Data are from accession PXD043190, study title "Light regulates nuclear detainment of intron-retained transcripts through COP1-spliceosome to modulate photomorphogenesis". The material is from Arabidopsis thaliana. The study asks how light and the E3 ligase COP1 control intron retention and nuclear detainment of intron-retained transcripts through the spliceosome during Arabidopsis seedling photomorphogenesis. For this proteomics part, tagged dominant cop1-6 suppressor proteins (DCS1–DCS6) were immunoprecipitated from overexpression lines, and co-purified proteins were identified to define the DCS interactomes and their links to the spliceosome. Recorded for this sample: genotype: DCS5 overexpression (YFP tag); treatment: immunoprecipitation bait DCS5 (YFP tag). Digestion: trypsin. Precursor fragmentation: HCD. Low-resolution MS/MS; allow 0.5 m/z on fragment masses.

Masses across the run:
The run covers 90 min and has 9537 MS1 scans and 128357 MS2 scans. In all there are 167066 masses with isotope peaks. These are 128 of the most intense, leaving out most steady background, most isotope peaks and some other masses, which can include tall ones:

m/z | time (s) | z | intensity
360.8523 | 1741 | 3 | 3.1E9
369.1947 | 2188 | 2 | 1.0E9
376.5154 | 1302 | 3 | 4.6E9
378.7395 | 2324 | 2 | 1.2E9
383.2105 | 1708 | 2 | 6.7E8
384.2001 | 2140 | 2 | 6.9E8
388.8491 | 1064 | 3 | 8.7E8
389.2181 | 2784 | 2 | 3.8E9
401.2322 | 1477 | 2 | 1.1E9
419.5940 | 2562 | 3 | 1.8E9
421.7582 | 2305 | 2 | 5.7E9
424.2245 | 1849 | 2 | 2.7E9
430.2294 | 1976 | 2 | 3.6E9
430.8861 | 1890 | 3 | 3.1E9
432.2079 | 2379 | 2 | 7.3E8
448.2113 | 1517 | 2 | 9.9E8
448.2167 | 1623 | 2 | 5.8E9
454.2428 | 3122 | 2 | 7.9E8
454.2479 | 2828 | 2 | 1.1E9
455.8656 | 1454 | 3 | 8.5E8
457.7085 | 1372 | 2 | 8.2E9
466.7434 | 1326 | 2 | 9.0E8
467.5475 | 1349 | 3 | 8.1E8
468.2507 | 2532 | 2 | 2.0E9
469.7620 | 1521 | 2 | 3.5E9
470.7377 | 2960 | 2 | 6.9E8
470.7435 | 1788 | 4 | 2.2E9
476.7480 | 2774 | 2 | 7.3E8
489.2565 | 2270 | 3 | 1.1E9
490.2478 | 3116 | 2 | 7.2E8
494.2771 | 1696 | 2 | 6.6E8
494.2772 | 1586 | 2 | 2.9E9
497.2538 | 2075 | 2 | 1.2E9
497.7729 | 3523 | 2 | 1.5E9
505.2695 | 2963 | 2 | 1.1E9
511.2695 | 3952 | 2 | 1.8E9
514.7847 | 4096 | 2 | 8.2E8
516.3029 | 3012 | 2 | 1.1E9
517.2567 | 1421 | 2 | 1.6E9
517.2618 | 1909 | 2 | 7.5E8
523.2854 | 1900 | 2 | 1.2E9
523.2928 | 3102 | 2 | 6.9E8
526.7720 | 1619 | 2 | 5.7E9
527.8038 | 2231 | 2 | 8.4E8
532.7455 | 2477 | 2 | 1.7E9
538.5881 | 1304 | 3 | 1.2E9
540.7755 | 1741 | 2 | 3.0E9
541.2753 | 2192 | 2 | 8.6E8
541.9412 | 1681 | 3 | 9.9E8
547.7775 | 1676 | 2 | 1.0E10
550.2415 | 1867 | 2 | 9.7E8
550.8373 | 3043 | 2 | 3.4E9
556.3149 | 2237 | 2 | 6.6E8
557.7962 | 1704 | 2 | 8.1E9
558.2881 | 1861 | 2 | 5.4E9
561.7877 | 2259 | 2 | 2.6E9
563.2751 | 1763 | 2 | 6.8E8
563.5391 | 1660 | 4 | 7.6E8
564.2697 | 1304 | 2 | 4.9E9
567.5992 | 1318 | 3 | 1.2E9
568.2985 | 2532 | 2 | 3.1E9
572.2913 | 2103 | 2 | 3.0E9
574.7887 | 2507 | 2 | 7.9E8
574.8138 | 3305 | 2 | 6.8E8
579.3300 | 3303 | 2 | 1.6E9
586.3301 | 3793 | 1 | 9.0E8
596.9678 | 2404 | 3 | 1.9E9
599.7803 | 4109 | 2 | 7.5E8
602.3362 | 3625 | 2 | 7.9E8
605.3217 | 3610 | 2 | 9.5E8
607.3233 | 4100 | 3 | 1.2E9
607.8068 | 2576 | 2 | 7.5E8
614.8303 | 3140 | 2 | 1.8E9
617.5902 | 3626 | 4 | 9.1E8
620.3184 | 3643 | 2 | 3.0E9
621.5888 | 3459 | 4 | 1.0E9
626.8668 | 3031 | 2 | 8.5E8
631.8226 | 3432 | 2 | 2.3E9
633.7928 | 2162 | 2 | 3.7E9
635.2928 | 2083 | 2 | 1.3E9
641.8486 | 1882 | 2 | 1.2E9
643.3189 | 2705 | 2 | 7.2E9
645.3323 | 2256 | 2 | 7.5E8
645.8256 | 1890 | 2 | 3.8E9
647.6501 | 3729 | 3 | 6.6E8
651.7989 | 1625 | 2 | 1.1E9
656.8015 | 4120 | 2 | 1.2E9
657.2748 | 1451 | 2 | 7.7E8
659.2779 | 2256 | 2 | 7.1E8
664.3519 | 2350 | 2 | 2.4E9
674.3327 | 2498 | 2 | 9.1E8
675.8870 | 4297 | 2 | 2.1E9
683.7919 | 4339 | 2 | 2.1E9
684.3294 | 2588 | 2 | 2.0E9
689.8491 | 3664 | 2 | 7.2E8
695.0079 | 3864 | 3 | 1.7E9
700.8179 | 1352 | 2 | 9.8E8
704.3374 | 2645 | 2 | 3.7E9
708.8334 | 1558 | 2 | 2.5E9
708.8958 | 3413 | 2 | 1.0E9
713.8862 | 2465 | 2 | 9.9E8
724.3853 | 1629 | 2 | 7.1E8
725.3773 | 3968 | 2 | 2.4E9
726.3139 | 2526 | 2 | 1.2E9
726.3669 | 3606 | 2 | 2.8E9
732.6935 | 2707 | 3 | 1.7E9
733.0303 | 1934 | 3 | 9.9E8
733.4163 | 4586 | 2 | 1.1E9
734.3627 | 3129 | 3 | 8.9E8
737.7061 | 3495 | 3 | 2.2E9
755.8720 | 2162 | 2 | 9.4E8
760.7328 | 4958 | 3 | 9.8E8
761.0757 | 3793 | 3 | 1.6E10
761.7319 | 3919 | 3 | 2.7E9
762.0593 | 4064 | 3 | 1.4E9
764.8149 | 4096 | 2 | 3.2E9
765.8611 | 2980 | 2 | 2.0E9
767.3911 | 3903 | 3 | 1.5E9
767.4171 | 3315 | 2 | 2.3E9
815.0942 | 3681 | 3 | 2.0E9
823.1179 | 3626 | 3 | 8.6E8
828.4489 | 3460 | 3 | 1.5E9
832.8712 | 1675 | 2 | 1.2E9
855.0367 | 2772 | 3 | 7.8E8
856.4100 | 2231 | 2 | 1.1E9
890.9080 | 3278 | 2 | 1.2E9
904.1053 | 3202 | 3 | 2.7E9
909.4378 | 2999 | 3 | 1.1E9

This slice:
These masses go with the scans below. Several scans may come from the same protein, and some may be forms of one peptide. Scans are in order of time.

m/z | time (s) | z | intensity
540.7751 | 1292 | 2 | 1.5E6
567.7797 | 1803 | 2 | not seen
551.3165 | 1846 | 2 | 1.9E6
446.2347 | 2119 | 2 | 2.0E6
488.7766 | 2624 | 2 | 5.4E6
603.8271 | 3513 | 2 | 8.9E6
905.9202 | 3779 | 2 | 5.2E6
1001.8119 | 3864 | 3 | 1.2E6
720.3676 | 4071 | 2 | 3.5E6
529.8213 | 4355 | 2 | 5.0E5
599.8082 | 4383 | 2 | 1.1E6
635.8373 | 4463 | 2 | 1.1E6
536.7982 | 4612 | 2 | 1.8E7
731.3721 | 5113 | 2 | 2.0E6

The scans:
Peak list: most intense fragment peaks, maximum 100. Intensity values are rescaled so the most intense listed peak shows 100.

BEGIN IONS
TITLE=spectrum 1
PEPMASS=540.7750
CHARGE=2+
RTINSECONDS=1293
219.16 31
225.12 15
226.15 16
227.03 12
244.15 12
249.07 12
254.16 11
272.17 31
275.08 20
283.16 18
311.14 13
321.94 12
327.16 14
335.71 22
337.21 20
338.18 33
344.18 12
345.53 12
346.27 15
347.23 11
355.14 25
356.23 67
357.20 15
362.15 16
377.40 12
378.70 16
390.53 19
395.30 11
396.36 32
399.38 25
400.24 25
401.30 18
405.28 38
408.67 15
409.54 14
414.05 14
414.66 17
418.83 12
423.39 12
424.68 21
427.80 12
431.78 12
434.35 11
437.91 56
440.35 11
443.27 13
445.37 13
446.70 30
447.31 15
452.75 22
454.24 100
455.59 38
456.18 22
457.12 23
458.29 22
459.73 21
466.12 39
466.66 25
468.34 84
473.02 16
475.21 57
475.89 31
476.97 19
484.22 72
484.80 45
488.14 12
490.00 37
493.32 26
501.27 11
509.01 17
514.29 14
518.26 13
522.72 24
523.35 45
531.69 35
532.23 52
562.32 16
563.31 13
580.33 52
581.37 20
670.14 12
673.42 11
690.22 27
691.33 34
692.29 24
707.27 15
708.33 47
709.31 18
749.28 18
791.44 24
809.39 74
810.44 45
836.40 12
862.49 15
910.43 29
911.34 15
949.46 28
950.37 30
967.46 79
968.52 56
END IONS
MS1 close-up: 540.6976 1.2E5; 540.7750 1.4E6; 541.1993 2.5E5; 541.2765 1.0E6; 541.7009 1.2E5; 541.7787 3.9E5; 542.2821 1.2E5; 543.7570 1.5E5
Peptide call: LGTTQSHHSL
Est. probability: 99%
From: Small ribosomal subunit protein uS3c (rps3, P56798)
Interpreted peaks:
ion	m/z
y2	219.16
y3	356.23
y4	493.32
y5	580.33
y6	708.33
y7	809.39
y7(2+)	405.28
y8	910.43
y9	967.46
b3	272.17
b5	501.27
b8	862.49
b9	949.46
y5-H2O	562.32
y7-H2O	791.44
b3-H2O	254.16
a3	244.15
b4-H2O or y6(2+)	355.14
y9(2+) or b5-NH3	484.22
precursor-H2O(2+)	531.69
y3 iso1	357.20
y5 iso1	581.37
y6 iso1	709.31
y7 iso1	810.44
y8 iso1	911.34
y9 iso1	968.52

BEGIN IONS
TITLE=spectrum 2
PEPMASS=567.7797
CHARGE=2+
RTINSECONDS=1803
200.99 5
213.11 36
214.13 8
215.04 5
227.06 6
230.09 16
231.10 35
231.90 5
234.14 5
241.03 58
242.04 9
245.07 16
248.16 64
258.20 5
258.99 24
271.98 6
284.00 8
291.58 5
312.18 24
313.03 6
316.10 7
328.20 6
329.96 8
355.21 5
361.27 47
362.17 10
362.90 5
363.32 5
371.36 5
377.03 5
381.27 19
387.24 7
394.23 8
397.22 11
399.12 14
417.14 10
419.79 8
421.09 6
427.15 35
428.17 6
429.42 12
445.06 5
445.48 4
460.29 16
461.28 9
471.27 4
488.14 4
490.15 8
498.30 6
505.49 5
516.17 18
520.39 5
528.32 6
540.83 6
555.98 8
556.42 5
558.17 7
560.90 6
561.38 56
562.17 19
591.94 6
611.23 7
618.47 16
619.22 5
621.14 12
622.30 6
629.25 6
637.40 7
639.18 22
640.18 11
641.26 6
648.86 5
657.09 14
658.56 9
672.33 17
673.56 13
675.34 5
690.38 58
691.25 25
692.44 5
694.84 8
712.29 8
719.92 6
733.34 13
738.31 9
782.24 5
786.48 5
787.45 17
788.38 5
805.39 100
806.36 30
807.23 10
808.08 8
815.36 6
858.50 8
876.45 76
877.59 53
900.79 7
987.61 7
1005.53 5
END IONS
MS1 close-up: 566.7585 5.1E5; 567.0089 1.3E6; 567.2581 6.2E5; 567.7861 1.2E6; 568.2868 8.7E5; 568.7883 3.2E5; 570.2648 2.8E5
Peptide call: EEADETVITK
Est. probability: 99%
From: Alpha/beta-Hydrolases superfamily protein (C7A10.830, O23227)
Interpreted peaks:
ion	m/z
y2	248.16
y3	361.27
y4	460.29
y5	561.38
y6	690.38
y7	805.39
y8	876.45
y9	1005.53
b2	258.99
b4	445.06
b6	675.34
y2-H2O	230.09
y6-H2O	672.33
y7-H2O	787.45
y8-H2O	858.50
b2-H2O	241.03
b3-H2O	312.18
b4-H2O	427.15
a2	231.10
a4	417.14
y3 iso1	362.17
b4-H2O iso1	428.17
y6 iso1	691.25
y7 iso1	806.36
y8 iso1	877.59

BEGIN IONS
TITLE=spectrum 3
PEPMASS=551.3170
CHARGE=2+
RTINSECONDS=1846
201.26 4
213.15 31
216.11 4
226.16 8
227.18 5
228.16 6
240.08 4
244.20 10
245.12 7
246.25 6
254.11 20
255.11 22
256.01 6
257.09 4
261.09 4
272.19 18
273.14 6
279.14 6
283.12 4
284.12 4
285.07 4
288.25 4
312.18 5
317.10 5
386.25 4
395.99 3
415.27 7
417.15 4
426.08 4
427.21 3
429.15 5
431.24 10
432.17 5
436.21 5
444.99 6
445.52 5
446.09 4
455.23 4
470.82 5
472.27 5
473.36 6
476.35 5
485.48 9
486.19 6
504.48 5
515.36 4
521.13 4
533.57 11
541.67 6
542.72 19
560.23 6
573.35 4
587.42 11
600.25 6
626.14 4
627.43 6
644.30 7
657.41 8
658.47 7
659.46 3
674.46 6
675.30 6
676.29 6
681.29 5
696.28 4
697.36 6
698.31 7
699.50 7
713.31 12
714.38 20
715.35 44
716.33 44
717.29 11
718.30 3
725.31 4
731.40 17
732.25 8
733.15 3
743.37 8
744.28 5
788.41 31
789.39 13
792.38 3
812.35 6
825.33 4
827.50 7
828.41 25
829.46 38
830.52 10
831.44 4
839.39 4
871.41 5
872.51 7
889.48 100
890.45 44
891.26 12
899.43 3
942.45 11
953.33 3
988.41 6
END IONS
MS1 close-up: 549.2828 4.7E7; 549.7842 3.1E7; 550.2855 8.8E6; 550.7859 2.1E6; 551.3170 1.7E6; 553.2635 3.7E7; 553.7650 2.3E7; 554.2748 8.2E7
Peptide call: LVTGGSGVNAVK
Est. probability: 99%
From: D-3-phosphoglycerate dehydrogenase 3, chloroplastic (PGDH3, Q9LT69)
Interpreted peaks:
ion	m/z
y4	431.24
y6	587.42
y7	674.46
y8	731.40
y9	788.41
y10	889.48
b2	213.15
b6	515.36
y2-H2O	228.16
y7-NH3	657.41
y8-H2O	713.31
y8-NH3	714.38
b10-NH3	839.39
a10	828.41
y8 iso1	732.25
y9 iso1	789.39
y10 iso1	890.45

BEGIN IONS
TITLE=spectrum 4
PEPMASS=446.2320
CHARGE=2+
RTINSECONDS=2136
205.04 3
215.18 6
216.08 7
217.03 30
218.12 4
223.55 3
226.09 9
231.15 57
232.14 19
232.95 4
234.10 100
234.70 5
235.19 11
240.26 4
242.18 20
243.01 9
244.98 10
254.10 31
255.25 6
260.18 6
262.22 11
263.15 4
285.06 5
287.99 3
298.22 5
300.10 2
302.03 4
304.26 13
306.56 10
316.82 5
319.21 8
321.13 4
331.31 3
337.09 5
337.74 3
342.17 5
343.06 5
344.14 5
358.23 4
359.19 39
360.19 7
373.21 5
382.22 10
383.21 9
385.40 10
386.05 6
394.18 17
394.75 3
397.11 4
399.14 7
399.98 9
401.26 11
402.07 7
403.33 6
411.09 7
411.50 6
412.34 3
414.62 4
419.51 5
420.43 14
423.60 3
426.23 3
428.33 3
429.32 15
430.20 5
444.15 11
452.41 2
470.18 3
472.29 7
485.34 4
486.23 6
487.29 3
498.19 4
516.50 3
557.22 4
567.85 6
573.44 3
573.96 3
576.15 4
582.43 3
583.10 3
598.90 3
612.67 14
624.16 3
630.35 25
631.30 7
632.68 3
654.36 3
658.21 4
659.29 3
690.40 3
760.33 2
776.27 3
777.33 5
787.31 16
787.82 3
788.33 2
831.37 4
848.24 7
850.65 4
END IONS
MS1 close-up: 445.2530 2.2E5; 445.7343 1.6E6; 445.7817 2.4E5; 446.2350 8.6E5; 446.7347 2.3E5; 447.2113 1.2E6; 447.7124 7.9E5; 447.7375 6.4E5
Peptide call: NFGTIKPD
Est. probability: 99%
From: Uncharacterized protein (AN1_LOCUS24596, A0A5S9YAR6)
Interpreted peaks:
ion	m/z
y2	231.15
y3	359.19
y4	472.29
y5	573.44
y6	630.35
b2	262.22
b3	319.21
y3-NH3	342.17
a2	234.10
y3 iso1	360.19
y6 iso1	631.30

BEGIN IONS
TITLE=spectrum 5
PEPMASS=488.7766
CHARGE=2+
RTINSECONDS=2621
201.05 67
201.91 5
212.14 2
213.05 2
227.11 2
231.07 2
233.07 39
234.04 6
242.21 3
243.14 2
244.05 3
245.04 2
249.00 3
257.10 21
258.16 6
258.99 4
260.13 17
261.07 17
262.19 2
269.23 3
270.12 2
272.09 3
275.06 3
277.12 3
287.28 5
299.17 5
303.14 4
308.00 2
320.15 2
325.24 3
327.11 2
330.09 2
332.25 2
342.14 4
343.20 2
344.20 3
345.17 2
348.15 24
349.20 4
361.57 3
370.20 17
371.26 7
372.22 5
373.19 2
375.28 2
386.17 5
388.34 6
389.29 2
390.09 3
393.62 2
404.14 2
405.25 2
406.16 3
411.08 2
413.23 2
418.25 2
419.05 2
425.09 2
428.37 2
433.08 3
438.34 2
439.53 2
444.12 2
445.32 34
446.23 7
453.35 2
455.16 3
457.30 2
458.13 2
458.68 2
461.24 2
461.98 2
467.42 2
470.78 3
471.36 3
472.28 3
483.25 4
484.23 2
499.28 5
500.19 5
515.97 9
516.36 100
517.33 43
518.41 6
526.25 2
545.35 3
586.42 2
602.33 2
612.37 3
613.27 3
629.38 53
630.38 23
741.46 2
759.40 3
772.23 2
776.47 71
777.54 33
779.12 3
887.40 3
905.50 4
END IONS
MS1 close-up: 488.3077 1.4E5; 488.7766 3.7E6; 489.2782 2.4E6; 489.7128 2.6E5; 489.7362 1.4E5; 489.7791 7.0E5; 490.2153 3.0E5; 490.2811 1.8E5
Peptide call: AEFIAGQLK
Est. probability: 99%
From: Small ribosomal subunit protein uS3c (rps3, P56798)
Interpreted peaks:
ion	m/z
y2	260.13
y3	388.34
y4	445.32
y5	516.36
y6	629.38
y7	776.47
y8	905.50
b2	201.05
b3	348.15
b4	461.24
y2-H2O	242.21
y3-H2O	370.20
y5-NH3	499.28
y6-NH3	612.37
y7-NH3	759.40
b3-H2O	330.09
y4 iso1	446.23
y5 iso1	517.33
y6 iso1	630.38
y7 iso1	777.54

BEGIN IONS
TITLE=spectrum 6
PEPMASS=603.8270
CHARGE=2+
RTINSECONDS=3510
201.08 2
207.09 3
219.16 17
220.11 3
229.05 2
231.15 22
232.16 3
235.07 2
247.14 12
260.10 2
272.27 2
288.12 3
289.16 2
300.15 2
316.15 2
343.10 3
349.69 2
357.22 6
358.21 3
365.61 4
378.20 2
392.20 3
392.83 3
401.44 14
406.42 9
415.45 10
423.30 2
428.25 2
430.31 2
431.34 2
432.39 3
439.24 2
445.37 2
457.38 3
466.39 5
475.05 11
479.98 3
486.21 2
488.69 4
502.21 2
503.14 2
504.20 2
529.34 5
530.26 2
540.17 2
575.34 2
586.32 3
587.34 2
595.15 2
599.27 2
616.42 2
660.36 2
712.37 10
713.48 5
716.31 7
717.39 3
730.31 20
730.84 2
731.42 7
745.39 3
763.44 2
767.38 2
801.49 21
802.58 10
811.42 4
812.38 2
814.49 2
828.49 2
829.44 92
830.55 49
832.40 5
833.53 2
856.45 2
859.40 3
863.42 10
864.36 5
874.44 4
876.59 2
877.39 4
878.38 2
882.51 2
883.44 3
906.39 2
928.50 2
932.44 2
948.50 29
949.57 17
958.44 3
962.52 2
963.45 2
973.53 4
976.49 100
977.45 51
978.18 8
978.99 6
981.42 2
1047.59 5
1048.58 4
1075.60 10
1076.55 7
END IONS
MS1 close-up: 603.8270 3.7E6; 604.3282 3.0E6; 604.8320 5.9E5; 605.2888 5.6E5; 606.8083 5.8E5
Peptide call: ISRGDGGSVFVL
Est. probability: 99%
From: Probable plastid-lipid-associated protein 2, chloroplastic (PAP2, O49629)
Interpreted peaks:
ion	m/z
y2	231.15
y3	378.20
b2	201.08
b3	357.22
b5	529.34
b6	586.32
b8	730.31
b9	829.44
b9(2+)	415.45
b10	976.49
b11	1075.60
y7-H2O	660.36
y9-H2O	832.40
b8-H2O	712.37
b9-H2O	811.42
b10-H2O	958.44
a9	801.49
a10	948.50
a11	1047.59
b5 iso1	530.26
b8-H2O iso1	713.48
b9 iso1	830.55
y9-H2O iso1	833.53
b10 iso1	977.45

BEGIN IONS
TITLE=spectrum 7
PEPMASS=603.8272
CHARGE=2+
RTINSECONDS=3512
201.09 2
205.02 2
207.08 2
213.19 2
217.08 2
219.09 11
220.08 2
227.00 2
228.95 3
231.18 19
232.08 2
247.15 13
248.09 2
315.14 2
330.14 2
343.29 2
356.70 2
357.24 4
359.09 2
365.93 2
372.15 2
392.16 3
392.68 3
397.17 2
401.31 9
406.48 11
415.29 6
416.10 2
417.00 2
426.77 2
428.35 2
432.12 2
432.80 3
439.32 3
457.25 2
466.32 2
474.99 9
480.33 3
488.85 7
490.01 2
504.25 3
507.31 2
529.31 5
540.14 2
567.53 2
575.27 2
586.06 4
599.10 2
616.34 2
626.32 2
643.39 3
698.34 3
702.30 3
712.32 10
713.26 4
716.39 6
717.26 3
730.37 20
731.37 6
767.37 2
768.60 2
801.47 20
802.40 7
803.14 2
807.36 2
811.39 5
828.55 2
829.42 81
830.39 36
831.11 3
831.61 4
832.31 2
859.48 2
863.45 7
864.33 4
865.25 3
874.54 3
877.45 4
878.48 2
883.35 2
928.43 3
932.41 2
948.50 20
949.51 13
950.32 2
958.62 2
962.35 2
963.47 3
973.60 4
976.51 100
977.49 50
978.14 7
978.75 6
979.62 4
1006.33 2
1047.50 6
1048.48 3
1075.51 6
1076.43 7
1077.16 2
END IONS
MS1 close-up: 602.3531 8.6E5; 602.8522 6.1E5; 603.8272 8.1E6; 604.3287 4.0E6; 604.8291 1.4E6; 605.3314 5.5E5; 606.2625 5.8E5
Same precursor as scan 6 and at about the same time. The peaks in common include scan 6's b2, b3, b5, b8, b9, b10 and y2.
Peptide call: ISRGDGGSVFVL
Est. probability: 99%
From: Probable plastid-lipid-associated protein 2, chloroplastic (PAP2, O49629)
Interpreted peaks:
ion	m/z
y2	231.18
b2	201.09
b3	357.24
b5	529.31
b7	643.39
b8	730.37
b9	829.42
b10	976.51
y2-H2O	213.19
b8-H2O	712.32
b9-H2O	811.39
a9	801.47
a10	948.50
b8 iso1	731.37
b9 iso1	830.39
b10 iso1	977.49

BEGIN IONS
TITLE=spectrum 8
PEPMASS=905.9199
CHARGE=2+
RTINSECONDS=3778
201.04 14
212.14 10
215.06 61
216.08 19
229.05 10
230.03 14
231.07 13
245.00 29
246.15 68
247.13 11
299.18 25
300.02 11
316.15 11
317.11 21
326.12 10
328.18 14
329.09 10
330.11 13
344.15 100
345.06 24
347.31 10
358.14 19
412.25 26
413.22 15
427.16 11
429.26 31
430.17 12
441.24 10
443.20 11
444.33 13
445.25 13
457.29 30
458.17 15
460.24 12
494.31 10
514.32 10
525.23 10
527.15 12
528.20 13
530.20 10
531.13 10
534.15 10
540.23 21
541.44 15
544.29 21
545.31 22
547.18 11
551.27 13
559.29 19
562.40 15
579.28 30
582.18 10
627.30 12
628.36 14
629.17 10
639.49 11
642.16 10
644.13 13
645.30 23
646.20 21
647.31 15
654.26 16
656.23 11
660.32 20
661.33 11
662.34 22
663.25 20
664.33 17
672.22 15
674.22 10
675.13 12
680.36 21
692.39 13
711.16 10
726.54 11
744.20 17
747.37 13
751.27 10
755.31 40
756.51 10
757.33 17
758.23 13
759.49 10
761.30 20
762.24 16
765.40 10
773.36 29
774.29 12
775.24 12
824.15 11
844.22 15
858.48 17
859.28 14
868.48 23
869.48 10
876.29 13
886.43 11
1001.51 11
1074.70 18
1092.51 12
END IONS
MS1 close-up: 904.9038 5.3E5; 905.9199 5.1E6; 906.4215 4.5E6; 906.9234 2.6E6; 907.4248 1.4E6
Peptide call: VDEISQTIDSDNFTVQ
Est. probability: 99%
From: Probable plastid-lipid-associated protein 2, chloroplastic (PAP2, O49629)
Interpreted peaks:
ion	m/z
y2	246.15
y3	347.31
y4	494.31
b2	215.06
b3	344.15
b4	457.29
b5	544.29
b7	773.36
b8	886.43
b9	1001.51
b3-H2O	326.12
b6-H2O	654.26
b7-H2O	755.31
b8-H2O	868.48
a3	316.15
a4	429.26
b7-H2O iso1	756.51
b7 iso1	774.29

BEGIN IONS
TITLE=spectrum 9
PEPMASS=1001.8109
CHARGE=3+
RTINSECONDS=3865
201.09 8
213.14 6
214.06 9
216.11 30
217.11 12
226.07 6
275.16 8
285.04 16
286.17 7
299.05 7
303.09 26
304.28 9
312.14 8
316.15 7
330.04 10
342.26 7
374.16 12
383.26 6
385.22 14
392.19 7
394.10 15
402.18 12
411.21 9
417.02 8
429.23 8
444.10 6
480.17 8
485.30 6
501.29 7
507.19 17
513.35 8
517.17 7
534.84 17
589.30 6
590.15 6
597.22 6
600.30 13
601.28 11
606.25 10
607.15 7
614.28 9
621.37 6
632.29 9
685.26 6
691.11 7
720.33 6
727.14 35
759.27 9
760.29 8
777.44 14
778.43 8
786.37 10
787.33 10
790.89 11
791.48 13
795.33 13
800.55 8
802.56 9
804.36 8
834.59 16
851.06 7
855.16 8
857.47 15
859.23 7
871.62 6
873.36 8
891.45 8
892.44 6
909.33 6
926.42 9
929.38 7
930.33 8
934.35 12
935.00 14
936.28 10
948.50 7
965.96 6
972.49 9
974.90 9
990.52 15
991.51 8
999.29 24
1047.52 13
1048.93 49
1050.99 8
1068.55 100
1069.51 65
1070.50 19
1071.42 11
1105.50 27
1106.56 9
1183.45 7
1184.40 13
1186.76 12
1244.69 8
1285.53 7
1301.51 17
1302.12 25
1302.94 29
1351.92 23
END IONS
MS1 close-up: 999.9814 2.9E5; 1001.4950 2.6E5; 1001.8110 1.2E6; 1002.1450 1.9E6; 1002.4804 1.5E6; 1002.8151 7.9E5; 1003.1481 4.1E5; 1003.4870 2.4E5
Peptide call: STNVDDYLVESISKPATDPNAGEVYYR
Est. probability: 99%
From: Alpha/beta-Hydrolases superfamily protein (C7A10.830, O23227)
Interpreted peaks:
ion	m/z
y3	501.29
y4	600.30
y6	786.37
y7	857.47
y9	1068.55
y9(2+)	534.84
y10	1183.45
y13(2+)	727.14
y14(2+)	790.89
y15(2+)	834.59
y17(2+)	934.35
y18(2+)	999.29
y19(2+)	1048.93
y20(2+)	1105.50
y21(2+)	1186.76
y23(2+)	1301.51
b3	303.09
b4	402.18
b5	517.17
b6	632.29
b7	795.33
b4-NH3	385.22
b6-H2O	614.28
b7-H2O	777.44
a3	275.16
b7-H2O iso1	778.43
y9 iso1	1069.51

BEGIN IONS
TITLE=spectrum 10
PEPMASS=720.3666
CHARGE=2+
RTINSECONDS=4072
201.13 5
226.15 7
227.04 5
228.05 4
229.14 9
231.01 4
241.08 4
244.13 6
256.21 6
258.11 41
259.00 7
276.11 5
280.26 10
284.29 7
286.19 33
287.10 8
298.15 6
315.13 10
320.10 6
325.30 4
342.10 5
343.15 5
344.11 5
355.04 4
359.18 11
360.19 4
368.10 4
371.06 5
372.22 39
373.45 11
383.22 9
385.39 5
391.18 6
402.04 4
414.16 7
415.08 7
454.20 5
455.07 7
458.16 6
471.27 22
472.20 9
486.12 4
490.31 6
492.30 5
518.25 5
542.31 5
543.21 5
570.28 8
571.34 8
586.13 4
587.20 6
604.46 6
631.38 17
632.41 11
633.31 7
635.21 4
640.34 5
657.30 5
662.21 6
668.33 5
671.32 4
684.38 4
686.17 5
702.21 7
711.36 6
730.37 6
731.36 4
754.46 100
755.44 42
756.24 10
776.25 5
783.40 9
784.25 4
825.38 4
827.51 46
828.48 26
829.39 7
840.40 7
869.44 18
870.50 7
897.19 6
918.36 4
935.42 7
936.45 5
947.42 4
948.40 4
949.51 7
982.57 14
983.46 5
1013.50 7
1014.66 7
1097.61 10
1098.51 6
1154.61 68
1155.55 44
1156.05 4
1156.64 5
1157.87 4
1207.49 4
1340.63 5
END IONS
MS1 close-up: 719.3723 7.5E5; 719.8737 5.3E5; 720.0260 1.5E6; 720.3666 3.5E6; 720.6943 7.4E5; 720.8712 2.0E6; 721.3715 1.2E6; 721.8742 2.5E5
Peptide call: VWGDLDPWVGPAK
Est. probability: 99%
From: Alpha/beta-Hydrolases superfamily protein (C7A10.830, O23227)
Interpreted peaks:
ion	m/z
y4	372.22
y5	471.27
y7	754.46
y8	869.44
y9	982.57
y10	1097.61
y11	1154.61
y12	1340.63
b2	286.19
b4	458.16
b5	571.34
b7	783.40
y2-NH3	201.13
y6-NH3	640.34
b6-H2O	668.33
a2	258.11
a3 or y3	315.13
y5 iso1	472.20
y7 iso1	755.44
b7 iso1	784.25
y8 iso1	870.50
y9 iso1	983.46
y10 iso1	1098.51
y11 iso1	1155.55

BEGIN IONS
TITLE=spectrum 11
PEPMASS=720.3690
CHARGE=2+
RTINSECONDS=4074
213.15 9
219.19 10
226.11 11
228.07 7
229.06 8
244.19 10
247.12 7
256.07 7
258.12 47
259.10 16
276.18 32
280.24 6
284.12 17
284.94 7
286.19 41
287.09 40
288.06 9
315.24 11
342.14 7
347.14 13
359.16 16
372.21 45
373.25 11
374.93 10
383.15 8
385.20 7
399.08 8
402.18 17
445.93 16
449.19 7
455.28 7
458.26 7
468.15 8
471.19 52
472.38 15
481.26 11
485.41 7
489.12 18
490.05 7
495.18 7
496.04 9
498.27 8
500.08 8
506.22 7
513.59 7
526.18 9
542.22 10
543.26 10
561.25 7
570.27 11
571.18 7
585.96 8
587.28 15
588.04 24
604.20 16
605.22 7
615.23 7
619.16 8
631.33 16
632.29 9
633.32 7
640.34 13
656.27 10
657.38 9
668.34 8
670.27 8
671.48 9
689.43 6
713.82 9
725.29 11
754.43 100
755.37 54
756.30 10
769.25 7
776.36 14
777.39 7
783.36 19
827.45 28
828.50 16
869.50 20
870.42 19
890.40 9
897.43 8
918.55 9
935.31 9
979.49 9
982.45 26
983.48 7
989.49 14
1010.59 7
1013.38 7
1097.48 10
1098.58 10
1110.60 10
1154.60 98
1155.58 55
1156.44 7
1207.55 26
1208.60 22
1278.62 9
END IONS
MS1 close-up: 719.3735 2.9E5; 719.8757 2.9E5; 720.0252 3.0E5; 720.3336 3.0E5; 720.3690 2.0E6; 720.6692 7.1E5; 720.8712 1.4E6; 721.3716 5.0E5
Same precursor as scan 10 and at about the same time. Recurring here: that scan's b7, y4, y5, y7, y8, y9, y10 and y11.
Peptide call: VWGDLDPWVGPAK
Est. probability: 99%
From: Alpha/beta-Hydrolases superfamily protein (C7A10.830, O23227)
Interpreted peaks:
ion	m/z
y3	315.24
y4	372.21
y5	471.19
y6	657.38
y7	754.43
y8	869.50
y9	982.45
y10	1097.48
y11	1154.60
b2	286.19
b4	458.26
b7	783.36
y6-NH3	640.34
b6-H2O	668.34
a2	258.12
y4 iso1	373.25
y5 iso1	472.38
y7 iso1	755.37
y9 iso1	983.48
y11 iso1	1155.58

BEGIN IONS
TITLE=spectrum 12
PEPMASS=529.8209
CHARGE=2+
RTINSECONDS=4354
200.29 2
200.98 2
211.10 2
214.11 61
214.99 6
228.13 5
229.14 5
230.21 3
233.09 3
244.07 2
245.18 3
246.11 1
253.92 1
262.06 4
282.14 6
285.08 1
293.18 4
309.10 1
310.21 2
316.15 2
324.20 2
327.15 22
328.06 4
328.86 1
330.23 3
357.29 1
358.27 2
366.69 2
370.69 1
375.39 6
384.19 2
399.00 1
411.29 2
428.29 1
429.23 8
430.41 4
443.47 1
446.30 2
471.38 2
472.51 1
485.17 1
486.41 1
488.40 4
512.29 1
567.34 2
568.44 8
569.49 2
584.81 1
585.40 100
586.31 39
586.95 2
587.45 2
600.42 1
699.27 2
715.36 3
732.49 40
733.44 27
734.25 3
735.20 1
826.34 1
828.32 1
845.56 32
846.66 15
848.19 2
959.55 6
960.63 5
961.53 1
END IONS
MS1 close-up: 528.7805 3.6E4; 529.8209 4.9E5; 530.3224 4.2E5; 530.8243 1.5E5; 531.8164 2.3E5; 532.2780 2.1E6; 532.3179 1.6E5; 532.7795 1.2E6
Peptide call: VNLFPLLSR
Est. probability: 99%
From: Probable plastid-lipid-associated protein 2, chloroplastic (PAP2, O49629)
Interpreted peaks:
ion	m/z
y2	262.06
y3	375.39
y4	488.40
y5	585.40
y5(2+)	293.18
y6	732.49
y7	845.56
y8	959.55
b2	214.11
b3	327.15
y2-H2O	244.07
y2-NH3	245.18
y5-NH3	568.44
y6-NH3	715.36
a4	446.30
y5-NH3 iso1	569.49
y5 iso1	586.31
y7 iso1	846.66
y8 iso1	960.63

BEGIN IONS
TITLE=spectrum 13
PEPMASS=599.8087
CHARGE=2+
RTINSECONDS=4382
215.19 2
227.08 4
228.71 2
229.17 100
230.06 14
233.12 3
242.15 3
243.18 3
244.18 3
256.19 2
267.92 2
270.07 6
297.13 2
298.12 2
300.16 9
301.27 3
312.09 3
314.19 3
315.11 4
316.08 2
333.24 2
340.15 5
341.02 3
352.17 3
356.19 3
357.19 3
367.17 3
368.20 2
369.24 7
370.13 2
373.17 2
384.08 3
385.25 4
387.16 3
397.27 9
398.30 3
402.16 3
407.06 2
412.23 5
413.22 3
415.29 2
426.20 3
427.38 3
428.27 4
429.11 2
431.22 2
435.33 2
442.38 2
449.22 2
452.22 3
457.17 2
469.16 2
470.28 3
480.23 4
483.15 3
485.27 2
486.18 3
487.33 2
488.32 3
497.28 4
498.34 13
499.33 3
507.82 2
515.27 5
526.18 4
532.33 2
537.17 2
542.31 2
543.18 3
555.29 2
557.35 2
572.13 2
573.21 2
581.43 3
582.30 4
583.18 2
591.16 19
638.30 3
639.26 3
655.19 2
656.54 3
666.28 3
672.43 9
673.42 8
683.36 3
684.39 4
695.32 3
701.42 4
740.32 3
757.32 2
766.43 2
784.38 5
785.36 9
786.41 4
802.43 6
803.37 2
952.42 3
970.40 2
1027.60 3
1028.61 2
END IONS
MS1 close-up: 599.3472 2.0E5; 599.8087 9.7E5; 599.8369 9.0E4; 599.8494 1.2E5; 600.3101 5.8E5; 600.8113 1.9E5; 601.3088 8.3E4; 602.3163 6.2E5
Peptide call: VEANPPPPPPPS
Est. probability: 25%
From: Probable methyltransferase PMT11 (At2g39750, O22285), if the peptide is right
Interpreted peaks:
ion	m/z
y4	397.27
b2	229.17
b8	802.43
b8-H2O	784.38
y3 or b3	300.16
y8 or b8-NH3	785.36
y4 iso1	398.30
b8 iso1	803.37

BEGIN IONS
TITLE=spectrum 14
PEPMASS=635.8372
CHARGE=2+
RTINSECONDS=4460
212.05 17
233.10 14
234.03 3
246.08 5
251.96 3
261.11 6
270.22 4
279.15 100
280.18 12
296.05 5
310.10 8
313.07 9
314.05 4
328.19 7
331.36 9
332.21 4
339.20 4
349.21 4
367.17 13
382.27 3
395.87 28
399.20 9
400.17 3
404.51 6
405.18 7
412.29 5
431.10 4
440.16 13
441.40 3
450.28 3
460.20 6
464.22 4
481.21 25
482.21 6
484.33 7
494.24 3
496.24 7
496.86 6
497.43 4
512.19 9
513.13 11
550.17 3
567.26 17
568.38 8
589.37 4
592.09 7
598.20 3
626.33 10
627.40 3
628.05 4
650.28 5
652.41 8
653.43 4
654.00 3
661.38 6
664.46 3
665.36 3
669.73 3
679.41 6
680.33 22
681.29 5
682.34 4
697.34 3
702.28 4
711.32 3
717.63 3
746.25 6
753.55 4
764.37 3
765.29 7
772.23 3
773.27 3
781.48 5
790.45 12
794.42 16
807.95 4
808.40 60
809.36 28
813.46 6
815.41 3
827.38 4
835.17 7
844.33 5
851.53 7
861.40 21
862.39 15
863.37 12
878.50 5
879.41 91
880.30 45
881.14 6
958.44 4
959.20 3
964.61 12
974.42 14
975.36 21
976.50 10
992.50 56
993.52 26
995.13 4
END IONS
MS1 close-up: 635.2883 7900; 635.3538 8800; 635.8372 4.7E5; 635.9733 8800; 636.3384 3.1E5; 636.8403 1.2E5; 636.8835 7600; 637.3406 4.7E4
Peptide call: NPTPAPTEALFL
Est. probability: 99%
From: Probable plastid-lipid-associated protein 2, chloroplastic (PAP2, O49629)
Interpreted peaks:
ion	m/z
y2	279.15
y7	790.45
y9	958.44
b2	212.05
b3	313.07
b5	481.21
b7	679.41
b8	808.40
b9	879.41
b10	992.50
y2-H2O	261.11
b3-NH3	296.05
b5-NH3	464.22
b7-H2O	661.38
b10-H2O	974.42
a4	382.27
y8 or b9-H2O	861.40
b5 iso1	482.21
b8 iso1	809.36
b9 iso1	880.30
b10 iso1	993.52

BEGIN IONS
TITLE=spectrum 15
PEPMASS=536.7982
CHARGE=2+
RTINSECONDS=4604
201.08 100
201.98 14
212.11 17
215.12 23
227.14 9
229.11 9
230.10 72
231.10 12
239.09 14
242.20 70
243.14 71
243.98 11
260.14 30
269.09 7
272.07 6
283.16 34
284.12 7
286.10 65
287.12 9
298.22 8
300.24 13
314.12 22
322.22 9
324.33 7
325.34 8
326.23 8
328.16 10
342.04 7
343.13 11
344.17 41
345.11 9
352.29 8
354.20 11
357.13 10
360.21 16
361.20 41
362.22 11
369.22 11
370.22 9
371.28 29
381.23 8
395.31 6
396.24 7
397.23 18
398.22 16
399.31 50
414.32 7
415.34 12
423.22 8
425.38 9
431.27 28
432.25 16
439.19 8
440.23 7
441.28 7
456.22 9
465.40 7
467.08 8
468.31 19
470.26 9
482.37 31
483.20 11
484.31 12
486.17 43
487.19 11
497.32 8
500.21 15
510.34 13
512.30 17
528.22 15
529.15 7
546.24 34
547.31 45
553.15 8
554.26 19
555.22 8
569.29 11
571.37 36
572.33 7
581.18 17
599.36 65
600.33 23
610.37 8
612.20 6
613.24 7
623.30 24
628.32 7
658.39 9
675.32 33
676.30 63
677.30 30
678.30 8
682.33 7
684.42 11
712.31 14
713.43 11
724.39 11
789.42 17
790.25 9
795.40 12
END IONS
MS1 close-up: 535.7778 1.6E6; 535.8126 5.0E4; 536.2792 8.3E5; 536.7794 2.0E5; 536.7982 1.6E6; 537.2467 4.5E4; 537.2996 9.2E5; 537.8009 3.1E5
Peptide call: AEIGDLITQL
Est. probability: 99%
From: Probable plastid-lipid-associated protein 2, chloroplastic (PAP2, O49629)
Interpreted peaks:
ion	m/z
y2	260.14
y3	361.20
b2	201.08
b3	314.12
b4	371.28
b5	486.17
b6	599.36
b7	712.31
y2-H2O	242.20
b8-H2O	795.40
a3	286.10
y6-H2O or a7	684.42
y3 iso1	362.22
b5 iso1	487.19
b6 iso1	600.33

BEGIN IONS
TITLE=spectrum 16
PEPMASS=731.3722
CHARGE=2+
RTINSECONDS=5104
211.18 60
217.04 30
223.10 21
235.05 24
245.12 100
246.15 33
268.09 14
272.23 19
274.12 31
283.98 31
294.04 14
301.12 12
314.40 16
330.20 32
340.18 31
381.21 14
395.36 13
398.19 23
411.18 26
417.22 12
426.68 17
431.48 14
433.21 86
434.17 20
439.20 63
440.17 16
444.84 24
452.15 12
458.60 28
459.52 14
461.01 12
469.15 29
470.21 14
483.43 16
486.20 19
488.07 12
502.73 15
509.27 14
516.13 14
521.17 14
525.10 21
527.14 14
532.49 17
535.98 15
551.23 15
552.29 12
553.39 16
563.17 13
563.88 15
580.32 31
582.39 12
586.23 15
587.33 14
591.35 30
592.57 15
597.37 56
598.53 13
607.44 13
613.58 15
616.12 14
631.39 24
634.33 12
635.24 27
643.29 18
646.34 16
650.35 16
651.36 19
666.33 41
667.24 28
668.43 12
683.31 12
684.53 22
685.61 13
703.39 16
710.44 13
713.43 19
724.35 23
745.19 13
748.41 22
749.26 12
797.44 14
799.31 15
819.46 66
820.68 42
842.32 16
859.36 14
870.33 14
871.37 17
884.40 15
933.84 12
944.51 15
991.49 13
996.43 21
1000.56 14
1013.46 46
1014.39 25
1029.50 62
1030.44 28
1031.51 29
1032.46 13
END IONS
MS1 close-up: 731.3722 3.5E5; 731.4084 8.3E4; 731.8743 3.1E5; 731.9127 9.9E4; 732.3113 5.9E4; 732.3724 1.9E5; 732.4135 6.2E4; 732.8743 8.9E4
Peptide call: FSLPADNAQSWLL
Est. probability: 98%
From: Probable plastid-lipid-associated protein 2, chloroplastic (PAP2, O49629)
Interpreted peaks:
ion	m/z
y2	245.12
y5	646.34
b2	235.05
b5	516.13
b6	631.39
b9	944.51
b10	1031.51
b2-H2O	217.04
b3-H2O	330.20
b10-H2O	1013.46
a4	417.22
b10-H2O iso1	1014.39
b10 iso1	1032.46

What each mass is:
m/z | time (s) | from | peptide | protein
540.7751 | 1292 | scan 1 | LGTTQSHHSL | rps3
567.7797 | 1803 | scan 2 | EEADETVITK | C7A10.830
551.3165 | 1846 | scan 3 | LVTGGSGVNAVK | PGDH3
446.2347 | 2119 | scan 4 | NFGTIKPD | Uncharacterized protein (A0A5S9YAR6)
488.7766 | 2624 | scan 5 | AEFIAGQLK | rps3
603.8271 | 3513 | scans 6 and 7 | ISRGDGGSVFVL | PAP2
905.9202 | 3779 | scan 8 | VDEISQTIDSDNFTVQ | PAP2
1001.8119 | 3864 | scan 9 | STNVDDYLVESISKPATDPNAGEVYYR | C7A10.830
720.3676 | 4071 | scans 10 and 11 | VWGDLDPWVGPAK | C7A10.830
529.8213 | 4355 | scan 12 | VNLFPLLSR | PAP2
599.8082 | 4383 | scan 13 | VEANPPPPPPPS (only a guess) | At2g39750, if the peptide is right
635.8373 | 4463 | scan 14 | NPTPAPTEALFL | PAP2
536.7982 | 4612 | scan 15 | AEIGDLITQL | PAP2
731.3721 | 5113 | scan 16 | FSLPADNAQSWLL | PAP2

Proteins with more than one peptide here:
- Scans 1 and 5: 2 peptides of Small ribosomal subunit protein uS3c (rps3, P56798). These scans cover residues 12-21 and 128-136 of its 218 residues.
- Scans 2, 9, 10 and 11: 3 peptides of Alpha/beta-Hydrolases superfamily protein (C7A10.830, O23227). These scans cover residues 210-219, 258-284 and 312-324 of its 378 residues.
- Scans 6, 7, 8, 12, 14, 15 and 16: 6 peptides of Probable plastid-lipid-associated protein 2, chloroplastic (PAP2, O49629). These scans cover residues 109-118, 122-133, 146-154, 162-177, 267-279 and 289-300 of its 310 residues.